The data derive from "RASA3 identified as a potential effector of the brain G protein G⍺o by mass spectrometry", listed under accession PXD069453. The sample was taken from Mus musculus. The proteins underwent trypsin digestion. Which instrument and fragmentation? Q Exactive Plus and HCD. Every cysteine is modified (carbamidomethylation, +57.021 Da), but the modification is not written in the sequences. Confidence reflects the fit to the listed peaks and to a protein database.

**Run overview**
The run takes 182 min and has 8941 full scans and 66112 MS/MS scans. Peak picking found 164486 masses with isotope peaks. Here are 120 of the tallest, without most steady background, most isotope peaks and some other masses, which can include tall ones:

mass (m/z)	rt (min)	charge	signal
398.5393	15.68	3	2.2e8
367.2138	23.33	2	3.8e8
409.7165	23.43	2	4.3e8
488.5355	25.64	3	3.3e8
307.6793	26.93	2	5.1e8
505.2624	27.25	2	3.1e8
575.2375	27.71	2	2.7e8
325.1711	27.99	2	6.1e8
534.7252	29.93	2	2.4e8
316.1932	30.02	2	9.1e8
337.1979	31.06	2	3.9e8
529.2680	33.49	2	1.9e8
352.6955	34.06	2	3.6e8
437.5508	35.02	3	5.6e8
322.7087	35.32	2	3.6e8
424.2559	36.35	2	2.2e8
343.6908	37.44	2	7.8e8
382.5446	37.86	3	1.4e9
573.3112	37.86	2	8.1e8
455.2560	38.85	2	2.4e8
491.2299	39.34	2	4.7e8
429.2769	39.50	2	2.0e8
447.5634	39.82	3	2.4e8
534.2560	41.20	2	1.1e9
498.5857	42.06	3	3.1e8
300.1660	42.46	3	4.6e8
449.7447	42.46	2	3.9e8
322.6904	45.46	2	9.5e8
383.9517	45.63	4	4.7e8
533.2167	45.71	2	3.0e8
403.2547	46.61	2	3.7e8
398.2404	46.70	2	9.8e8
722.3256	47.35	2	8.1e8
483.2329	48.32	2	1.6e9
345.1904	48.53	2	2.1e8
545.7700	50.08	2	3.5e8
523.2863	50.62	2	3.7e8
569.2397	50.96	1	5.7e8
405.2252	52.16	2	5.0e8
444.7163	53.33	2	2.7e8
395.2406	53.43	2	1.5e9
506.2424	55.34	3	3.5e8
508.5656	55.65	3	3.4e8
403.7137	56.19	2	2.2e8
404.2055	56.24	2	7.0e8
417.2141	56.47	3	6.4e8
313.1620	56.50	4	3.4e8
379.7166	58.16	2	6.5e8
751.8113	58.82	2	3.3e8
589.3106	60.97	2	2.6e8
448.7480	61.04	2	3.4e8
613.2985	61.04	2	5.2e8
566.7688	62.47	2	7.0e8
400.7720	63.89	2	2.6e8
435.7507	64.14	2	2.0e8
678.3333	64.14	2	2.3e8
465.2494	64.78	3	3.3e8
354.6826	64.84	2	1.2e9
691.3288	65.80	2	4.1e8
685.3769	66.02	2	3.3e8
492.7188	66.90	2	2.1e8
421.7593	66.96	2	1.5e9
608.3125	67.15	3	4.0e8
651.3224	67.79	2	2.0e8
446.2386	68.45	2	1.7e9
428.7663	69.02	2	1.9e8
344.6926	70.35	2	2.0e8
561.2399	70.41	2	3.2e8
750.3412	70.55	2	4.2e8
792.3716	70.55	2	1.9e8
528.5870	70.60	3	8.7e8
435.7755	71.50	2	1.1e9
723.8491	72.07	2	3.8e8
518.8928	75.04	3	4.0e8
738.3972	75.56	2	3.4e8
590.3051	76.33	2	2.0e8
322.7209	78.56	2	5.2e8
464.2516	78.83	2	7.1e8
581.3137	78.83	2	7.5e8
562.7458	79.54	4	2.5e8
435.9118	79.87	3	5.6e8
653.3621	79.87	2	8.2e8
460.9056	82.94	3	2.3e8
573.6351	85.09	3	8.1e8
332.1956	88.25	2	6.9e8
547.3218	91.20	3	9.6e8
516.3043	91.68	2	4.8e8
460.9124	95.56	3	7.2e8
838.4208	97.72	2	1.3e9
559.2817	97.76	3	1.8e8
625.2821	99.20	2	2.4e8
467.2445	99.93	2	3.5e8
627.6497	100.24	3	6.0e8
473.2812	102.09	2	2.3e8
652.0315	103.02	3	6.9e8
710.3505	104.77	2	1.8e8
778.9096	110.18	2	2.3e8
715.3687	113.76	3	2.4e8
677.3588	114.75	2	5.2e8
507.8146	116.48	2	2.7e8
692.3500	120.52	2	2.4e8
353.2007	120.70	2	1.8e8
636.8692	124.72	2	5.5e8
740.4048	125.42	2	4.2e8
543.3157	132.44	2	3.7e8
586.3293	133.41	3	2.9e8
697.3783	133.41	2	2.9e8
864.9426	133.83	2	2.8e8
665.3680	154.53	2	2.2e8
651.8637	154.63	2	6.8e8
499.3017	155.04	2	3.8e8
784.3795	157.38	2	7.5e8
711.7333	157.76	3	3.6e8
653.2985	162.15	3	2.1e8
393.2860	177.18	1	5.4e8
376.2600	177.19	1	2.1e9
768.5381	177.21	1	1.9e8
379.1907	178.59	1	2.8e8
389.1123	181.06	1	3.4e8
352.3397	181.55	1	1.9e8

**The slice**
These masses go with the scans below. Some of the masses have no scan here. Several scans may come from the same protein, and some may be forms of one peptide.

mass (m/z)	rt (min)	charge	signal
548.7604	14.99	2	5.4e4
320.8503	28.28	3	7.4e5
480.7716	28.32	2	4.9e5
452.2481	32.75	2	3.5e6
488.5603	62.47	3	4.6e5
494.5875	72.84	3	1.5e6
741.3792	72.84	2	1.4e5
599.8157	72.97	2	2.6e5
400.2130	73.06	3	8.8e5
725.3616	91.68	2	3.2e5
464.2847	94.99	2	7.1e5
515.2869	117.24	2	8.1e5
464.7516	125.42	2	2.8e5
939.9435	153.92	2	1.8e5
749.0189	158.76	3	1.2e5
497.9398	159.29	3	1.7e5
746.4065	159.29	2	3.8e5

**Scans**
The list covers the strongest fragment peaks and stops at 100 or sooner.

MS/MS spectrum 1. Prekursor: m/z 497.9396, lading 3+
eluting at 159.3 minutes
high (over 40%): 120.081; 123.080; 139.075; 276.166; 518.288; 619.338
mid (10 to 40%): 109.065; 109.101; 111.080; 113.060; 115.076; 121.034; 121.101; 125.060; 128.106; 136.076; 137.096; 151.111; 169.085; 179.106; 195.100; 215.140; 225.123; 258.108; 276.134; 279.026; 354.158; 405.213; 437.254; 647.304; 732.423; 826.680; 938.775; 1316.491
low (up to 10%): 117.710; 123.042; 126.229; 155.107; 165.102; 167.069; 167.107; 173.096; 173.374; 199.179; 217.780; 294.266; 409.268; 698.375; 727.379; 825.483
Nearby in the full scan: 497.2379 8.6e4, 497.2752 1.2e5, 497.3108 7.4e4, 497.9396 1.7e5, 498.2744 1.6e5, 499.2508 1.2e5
Fragment ions: 120.081 F immonium, 215.140 a2, 225.123 b2-H2O, 276.166 y2, 405.213 y3, 518.288 y4, 619.338 y5, 647.304 b5, 732.423 y6
Likeliest peptide: ELFQELLTLETR, 99%

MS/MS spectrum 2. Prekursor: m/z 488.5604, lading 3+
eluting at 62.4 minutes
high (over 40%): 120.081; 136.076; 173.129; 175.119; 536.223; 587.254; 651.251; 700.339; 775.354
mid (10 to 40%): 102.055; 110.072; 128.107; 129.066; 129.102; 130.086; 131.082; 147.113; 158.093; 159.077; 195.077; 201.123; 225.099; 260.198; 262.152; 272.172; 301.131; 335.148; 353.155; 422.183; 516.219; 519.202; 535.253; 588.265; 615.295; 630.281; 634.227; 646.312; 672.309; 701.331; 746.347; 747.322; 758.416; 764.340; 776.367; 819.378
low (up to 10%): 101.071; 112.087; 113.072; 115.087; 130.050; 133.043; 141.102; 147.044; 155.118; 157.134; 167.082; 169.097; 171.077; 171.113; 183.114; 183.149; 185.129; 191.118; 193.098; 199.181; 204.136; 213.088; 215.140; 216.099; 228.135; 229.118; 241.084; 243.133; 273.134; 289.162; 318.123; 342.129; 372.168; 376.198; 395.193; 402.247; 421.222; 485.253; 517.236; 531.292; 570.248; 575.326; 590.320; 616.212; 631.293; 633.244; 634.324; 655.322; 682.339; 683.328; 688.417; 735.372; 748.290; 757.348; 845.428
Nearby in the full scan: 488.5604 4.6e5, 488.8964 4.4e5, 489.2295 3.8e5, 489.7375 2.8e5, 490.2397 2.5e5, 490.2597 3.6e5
Fragment ions: 101.071 Q immonium, 110.072 H immonium, 112.087 R-NH3 immonium, 133.043 C(cam) immonium, 136.076 Y immonium, 158.093 y1-NH3, 175.119 y1, 216.099 b2, 318.123 y2-NH3, 335.148 y2, 353.155 b3, 372.168 int. HYA, 422.183 y3, 516.219 b4, 519.202 y4-NH3, 536.223 y4, 587.254 b5, 633.244 y5-H2O, 634.227 y5-NH3, 651.251 y5, 700.339 b6, 764.340 y6
Likeliest peptide: SQHYALLDNSCR, 99%

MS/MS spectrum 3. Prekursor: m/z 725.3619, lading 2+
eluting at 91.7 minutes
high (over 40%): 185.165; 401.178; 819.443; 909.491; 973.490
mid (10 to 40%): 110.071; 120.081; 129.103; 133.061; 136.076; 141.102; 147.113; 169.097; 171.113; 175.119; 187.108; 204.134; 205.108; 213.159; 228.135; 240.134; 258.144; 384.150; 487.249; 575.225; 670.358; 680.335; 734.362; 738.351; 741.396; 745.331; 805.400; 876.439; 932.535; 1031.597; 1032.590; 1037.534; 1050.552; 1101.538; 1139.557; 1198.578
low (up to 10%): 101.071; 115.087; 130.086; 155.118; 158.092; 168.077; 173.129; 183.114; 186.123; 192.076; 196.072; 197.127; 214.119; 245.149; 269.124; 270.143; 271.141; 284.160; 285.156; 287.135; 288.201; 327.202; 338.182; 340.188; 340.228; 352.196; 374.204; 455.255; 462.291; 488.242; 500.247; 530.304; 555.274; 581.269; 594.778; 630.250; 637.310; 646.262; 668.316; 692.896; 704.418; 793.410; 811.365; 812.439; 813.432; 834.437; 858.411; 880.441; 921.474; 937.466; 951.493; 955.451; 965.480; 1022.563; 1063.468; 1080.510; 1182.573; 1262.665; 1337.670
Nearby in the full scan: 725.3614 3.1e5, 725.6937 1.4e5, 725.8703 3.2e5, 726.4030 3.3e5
Fragment ions: none made
Likeliest peptide: no confident match

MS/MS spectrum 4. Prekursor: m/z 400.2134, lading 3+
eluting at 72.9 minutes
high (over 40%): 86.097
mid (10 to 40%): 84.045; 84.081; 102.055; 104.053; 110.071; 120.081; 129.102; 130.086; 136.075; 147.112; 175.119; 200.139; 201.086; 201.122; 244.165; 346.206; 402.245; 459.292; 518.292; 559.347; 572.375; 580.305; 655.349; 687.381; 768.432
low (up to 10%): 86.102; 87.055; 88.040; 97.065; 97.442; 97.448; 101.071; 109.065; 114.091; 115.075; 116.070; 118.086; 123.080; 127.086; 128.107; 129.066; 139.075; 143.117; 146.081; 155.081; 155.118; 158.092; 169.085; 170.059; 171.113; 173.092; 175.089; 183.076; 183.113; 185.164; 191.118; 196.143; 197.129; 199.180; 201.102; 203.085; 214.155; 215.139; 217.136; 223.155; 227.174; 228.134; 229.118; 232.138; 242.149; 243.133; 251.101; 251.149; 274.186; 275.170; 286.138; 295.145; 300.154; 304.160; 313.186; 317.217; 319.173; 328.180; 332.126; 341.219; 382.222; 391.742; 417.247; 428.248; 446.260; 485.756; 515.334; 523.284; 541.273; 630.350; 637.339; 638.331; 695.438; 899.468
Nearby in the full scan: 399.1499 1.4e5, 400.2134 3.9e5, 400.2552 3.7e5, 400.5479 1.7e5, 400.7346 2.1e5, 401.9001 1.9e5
Fragment ions: 84.045 E-H2O immonium, 86.097 L/I immonium, 102.055 E immonium, 104.053 M immonium, 110.071 H immonium, 158.092 y1-NH3, 175.119 y1, 201.122 a2, 229.118 b2, 300.154 b3, 304.160 y2, 319.173 y5-H2O++, 328.180 y5++, 332.126 int. EAM, 417.247 y3, 485.756 y8++, 518.292 y4, 541.273 y9-H2O++, 637.339 y5-H2O, 655.349 y5, 768.432 y6, 899.468 y7
Likeliest peptide: VEAMLHTLER, 99%

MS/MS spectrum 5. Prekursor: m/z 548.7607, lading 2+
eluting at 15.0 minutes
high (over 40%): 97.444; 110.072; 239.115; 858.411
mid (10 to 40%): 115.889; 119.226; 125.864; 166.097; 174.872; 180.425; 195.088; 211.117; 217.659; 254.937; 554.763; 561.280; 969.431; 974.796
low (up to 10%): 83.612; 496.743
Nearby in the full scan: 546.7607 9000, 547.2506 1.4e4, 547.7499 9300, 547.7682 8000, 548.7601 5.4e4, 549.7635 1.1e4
Fragment ions: 110.072 H immonium, 211.117 a2, 239.115 b2, 561.280 y6, 858.411 y9
Likeliest peptide: HTPEAGGSGQR, 60% / none of these, 40%

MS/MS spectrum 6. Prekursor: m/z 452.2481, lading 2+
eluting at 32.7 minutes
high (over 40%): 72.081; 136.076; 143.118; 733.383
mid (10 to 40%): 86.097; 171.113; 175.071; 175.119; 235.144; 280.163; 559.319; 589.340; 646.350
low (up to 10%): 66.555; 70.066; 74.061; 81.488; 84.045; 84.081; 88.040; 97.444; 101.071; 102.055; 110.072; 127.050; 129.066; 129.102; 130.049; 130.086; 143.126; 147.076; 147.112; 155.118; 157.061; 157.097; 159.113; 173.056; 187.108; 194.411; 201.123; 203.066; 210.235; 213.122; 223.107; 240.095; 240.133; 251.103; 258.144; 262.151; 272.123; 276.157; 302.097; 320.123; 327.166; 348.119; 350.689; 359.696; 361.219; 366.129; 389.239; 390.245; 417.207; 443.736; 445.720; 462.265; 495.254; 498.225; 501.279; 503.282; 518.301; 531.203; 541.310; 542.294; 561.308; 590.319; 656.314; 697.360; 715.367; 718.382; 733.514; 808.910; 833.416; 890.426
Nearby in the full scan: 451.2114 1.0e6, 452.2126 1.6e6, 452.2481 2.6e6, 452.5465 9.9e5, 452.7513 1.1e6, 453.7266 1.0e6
Fragment ions: 70.066 P immonium, 72.081 V immonium, 74.061 T immonium, 143.118 a2, 147.076 int. SS-CO, 157.061 int. SS-H2O, 159.113 int. VS-CO, 171.113 b2, 175.071 int. SS, 175.119 y1, 187.108 int. VS, 201.123 int. TV, 240.133 b3-H2O, 258.144 b3, 262.151 y2, 272.123 int. SSP, 280.163 y5++, 327.166 b4-H2O, 361.219 y3, 443.736 parent-NH3++, 462.265 y4, 541.310 y5-H2O, 542.294 y5-NH3, 559.319 y5, 646.350 y6, 715.367 y7-H2O, 733.383 y7
Likeliest peptide: AVSSPTVSR, 99%

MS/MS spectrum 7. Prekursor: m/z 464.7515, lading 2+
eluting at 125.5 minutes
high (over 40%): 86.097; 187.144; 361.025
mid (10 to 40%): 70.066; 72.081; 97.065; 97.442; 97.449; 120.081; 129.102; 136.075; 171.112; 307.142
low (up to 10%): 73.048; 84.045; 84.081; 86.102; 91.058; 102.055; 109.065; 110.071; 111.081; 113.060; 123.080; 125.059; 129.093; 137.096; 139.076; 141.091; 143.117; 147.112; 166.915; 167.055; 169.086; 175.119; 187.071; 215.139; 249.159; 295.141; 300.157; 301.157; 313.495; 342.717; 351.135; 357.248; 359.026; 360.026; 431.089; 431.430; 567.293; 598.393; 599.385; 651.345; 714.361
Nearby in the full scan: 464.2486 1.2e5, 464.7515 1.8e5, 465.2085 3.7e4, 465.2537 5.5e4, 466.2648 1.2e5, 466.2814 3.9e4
Fragment ions: 84.081 K-NH3 immonium, 86.097 L/I immonium, 120.081 F immonium, 129.102 y1-H2O, 147.112 y1, 187.144 a2, 215.139 b2, 307.142 y2, 567.293 y4, 714.361 y5
Likeliest peptide: TLFFLCK, 95%

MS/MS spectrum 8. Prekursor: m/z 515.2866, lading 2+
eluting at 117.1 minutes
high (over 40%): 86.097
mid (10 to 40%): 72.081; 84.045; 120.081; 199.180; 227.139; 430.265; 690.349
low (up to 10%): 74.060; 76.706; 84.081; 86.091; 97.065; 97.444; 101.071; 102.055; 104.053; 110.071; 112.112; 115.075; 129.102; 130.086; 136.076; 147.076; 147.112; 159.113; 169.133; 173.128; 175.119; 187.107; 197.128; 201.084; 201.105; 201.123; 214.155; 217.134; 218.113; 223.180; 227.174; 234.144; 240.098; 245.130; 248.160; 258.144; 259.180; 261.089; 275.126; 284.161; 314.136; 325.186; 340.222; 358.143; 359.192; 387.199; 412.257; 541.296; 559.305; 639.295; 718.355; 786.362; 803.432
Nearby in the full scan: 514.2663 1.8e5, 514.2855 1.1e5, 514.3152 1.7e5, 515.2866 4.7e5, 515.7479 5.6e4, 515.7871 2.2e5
Fragment ions: 72.081 V immonium, 84.045 E-H2O immonium, 84.081 K-NH3 immonium, 86.097 L/I immonium, 102.055 E immonium, 104.053 M immonium, 129.102 y1-H2O, 130.086 y1-NH3, 147.112 y1, 159.113 int. VS-CO, 169.133 int. PV-CO, 187.107 int. VS, 197.128 int. PV, 199.180 int. LI-CO, 217.134 int. IM-CO, 227.139 b2, 227.174 int. LI, 234.144 y2, 245.130 int. IM, 261.089 int. ME, 284.161 int. PVS, 340.222 b3, 358.143 int. MEP, 412.257 y4-H2O, 430.265 y4, 541.296 y5-H2O, 559.305 y5, 690.349 y6, 803.432 y7
Likeliest peptide: [Acetyl]-ALIMEPVSK, 99%

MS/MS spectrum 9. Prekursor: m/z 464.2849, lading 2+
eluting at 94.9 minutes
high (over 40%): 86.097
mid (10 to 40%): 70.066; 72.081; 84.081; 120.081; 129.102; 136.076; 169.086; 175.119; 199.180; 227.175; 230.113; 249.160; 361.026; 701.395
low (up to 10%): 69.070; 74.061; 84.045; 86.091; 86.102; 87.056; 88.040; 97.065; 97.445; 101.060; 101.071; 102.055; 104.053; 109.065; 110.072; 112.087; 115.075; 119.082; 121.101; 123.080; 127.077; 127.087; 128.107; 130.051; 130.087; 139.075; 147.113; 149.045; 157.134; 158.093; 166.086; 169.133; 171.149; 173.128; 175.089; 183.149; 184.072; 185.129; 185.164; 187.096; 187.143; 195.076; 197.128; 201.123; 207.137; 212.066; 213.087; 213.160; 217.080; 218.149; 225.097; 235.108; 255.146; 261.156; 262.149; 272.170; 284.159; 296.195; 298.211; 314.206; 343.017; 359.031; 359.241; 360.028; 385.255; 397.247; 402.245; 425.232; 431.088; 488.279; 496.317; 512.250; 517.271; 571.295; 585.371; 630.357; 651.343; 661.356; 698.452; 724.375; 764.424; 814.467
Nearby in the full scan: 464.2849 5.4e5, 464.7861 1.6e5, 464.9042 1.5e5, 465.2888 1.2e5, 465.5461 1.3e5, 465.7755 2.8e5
Fragment ions: 86.097 L/I immonium, 87.056 N immonium, 88.040 D immonium, 112.087 R-NH3 immonium, 158.093 y1-NH3, 175.119 y1, 199.180 a2, 227.175 b2, 298.211 b3, 402.245 y3, 517.271 y4, 630.357 y5, 701.395 y6, 814.467 y7
Likeliest peptide: LLAIDNIR, 99%

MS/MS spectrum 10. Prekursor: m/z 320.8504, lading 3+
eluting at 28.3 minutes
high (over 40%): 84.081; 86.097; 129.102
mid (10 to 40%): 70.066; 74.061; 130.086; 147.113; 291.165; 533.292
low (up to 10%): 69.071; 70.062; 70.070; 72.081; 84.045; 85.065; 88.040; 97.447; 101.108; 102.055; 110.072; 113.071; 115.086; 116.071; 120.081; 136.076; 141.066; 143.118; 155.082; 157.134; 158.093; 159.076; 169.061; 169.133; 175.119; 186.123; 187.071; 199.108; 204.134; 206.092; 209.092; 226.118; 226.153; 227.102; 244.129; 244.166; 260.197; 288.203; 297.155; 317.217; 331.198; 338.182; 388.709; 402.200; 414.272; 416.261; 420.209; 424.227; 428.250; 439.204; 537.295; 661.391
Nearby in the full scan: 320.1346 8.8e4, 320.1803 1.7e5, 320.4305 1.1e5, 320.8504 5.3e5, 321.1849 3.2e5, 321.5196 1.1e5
Fragment ions: 74.061 y1++, 84.045 E-H2O immonium, 84.081 K-NH3 immonium, 86.097 L/I immonium, 88.040 D immonium, 101.108 K immonium, 102.055 E immonium, 129.102 y1-H2O, 130.086 y1-NH3, 147.113 y1, 157.134 a2, 159.076 int. AD-CO, 186.123 y2-H2O, 187.071 int. AD, 204.134 y2, 244.129 int. DK, 291.165 y3, 331.198 y6++, 388.709 y7++, 402.200 y4-H2O, 420.209 y4, 424.227 y8++, 428.250 b4, 533.292 y5, 661.391 y6
Likeliest peptide: IADKIESGK, 99%

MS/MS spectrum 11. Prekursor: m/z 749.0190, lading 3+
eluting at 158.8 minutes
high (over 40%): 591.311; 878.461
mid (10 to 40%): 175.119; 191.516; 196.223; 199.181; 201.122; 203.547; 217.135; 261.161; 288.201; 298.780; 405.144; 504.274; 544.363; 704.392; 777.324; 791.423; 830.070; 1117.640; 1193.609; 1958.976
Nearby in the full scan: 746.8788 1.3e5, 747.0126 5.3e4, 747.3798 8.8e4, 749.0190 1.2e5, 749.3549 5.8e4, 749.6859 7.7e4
Fragment ions: 175.119 y1, 201.122 int. LS, 288.201 y2, 405.144 b3, 504.274 y4, 591.311 y5, 704.392 y6, 777.324 b7, 791.423 y7, 878.461 y8, 1193.609 y11
Likeliest peptide: M[Oxidation]EQMLGAFQSDLSSISSEIR, 95%

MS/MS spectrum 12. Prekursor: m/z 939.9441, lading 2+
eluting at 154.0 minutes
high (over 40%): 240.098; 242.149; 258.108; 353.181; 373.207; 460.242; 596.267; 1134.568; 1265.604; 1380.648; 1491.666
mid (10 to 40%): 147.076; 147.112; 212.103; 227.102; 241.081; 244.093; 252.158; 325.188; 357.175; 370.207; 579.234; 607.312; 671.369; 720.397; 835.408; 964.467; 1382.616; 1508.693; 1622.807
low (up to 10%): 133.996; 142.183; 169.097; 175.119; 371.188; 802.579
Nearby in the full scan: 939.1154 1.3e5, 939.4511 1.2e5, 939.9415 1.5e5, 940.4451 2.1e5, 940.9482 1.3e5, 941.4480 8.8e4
Fragment ions: 147.112 y1, 227.102 int. PE, 240.098 b2-H2O, 241.081 b2-NH3, 242.149 int. QL, 244.093 int. QD, 258.108 b2, 353.181 b3-H2O, 357.175 int. LQD, 370.207 int. QLQ, 371.188 b3, 373.207 y3, 460.242 y4, 596.267 b5-H2O, 607.312 y5, 720.397 y6, 835.408 y7, 964.467 y8, 1134.568 y10, 1265.604 y11, 1380.648 y12, 1491.666 y13-NH3, 1508.693 y13
Likeliest peptide: EQLQDMGLEDLFSPEK, 99%

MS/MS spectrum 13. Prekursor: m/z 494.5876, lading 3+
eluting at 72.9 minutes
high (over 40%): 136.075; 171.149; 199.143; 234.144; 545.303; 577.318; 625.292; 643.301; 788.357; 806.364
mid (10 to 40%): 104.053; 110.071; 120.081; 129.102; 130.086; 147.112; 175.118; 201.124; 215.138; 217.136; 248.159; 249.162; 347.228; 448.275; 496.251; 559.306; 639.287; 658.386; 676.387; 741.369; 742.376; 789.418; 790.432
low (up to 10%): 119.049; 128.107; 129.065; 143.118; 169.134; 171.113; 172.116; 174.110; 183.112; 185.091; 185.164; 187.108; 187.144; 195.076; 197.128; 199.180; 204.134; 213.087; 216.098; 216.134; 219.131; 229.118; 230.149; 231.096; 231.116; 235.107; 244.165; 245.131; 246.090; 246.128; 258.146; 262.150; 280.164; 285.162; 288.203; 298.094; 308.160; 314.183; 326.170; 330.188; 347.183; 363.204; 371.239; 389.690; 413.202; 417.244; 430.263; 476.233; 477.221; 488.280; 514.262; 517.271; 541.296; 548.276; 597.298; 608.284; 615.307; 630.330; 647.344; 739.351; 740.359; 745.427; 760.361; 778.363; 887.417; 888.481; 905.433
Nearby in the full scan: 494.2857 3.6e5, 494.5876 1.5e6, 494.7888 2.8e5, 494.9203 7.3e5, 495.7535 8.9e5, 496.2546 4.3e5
Fragment ions: 129.102 y1-H2O, 130.086 y1-NH3, 136.075 Y immonium, 147.112 y1, 183.112 int. LS-H2O, 201.124 int. LS, 213.087 int. ET-H2O, 215.138 a2, 216.134 y2-H2O, 229.118 int. VE, 231.096 int. ET, 234.144 y2, 347.228 y3, 371.239 a3, 430.263 y4-H2O, 448.275 y4, 476.233 y8-NH3++, 496.251 b4-H2O, 514.262 b4, 559.306 y5-H2O, 577.318 y5, 615.307 a5, 625.292 b5-H2O, 643.301 b5, 676.387 y6, 788.357 b6-H2O, 806.364 b6, 887.417 b7-H2O, 905.433 b7
Likeliest peptide: EIRDEYVETLSK, 99%

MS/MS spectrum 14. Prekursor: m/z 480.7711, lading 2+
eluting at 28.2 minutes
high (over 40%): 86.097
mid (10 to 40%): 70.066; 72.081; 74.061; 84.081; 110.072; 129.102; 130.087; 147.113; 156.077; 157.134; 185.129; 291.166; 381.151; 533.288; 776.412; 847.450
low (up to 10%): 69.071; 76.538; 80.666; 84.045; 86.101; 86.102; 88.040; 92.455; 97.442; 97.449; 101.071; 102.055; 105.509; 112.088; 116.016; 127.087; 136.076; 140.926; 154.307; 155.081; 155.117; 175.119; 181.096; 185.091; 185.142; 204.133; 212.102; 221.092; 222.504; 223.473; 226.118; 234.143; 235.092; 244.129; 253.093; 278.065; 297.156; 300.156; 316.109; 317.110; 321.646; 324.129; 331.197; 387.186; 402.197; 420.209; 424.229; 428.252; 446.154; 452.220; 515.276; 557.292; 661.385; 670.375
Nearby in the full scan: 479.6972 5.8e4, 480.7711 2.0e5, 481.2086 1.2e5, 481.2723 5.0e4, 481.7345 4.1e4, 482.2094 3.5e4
The same neutral mass as scan 10, at another charge and at about the same time. Recurring here: that scan's y1, y2, y3, y4, y5, y6, y6++ and y8++.
Fragment ions: 84.045 E-H2O immonium, 84.081 K-NH3 immonium, 86.097 L/I immonium, 88.040 D immonium, 102.055 E immonium, 129.102 y1-H2O, 130.087 y1-NH3, 147.113 y1, 157.134 a2, 185.129 b2, 204.133 y2, 244.129 int. DK, 291.166 y3, 300.156 b3, 331.197 y6++, 387.186 int. IESG, 402.197 y4-H2O, 420.209 y4, 424.229 y8++, 428.252 b4, 515.276 y5-H2O, 533.288 y5, 661.385 y6, 670.375 b6, 776.412 y7, 847.450 y8
Likeliest peptide: IADKIESGK, 99%

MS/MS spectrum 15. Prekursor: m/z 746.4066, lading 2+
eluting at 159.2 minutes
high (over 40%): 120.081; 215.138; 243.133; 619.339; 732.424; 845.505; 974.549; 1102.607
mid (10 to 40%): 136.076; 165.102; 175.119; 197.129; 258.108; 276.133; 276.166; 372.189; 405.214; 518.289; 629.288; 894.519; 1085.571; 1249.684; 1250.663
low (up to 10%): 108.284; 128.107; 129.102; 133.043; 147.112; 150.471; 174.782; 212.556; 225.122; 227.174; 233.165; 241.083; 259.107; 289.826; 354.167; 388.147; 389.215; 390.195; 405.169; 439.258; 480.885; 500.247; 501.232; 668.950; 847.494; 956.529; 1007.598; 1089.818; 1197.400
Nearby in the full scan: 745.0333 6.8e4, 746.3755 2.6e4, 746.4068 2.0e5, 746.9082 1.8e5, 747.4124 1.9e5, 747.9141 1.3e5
Same neutral mass as scan 1, at another charge and at about the same time. Recurring here: scan 1's y2, y4, y5 and y6.
Fragment ions: 120.081 F immonium, 175.119 y1, 215.138 a2, 225.122 b2-H2O, 227.174 int. LL, 243.133 b2, 258.108 int. QE, 276.133 int. FQ, 276.166 y2, 372.189 b3-H2O, 389.215 int. LFQ, 500.247 b4-H2O, 501.232 b4-NH3, 518.289 y4, 619.339 y5, 629.288 b5-H2O, 732.424 y6, 845.505 y7, 974.549 y8, 1085.571 y9-NH3, 1102.607 y9, 1249.684 y10
Likeliest peptide: ELFQELLTLETR, 99%

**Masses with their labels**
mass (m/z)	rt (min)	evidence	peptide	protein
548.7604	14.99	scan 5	HTPEAGGSGQR (uncertain)	Akap5, if the peptide is right
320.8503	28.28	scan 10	IADKIESGK	Mtmr1
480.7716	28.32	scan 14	IADKIESGK	Mtmr1
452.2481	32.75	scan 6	AVSSPTVSR	Tppp
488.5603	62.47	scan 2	SQHYALLDNSCR	Vps52
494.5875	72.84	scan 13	EIRDEYVETLSK	Vps52
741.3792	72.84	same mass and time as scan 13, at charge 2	EIRDEYVETLSK	Vps52
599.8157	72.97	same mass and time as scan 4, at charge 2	VEAMLHTLER	Grm5
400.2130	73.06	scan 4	VEAMLHTLER	Grm5
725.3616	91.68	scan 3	not assigned	-
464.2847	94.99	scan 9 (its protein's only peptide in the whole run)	LLAIDNIR	Grip1 (rests on one peptide)
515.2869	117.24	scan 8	[Acetyl]-ALIMEPVSK	Cnksr2
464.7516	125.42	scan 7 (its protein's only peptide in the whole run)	TLFFLCK	Tmem179 (rests on one peptide)
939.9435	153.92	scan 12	EQLQDMGLEDLFSPEK	SERPINC1 of Bos taurus, a contaminant
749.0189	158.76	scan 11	M[Oxidation]EQMLGAFQSDLSSISSEIR	Vps52
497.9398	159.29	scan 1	ELFQELLTLETR	Diras1
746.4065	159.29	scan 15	ELFQELLTLETR	Diras1

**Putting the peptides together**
- Scans 2, 11 and 13: 3 peptides of Vacuolar protein sorting-associated protein 52 homolog (Vps52, Q8C754). These scans cover residues 126-145, 283-294 and 384-395 of its 723 residues.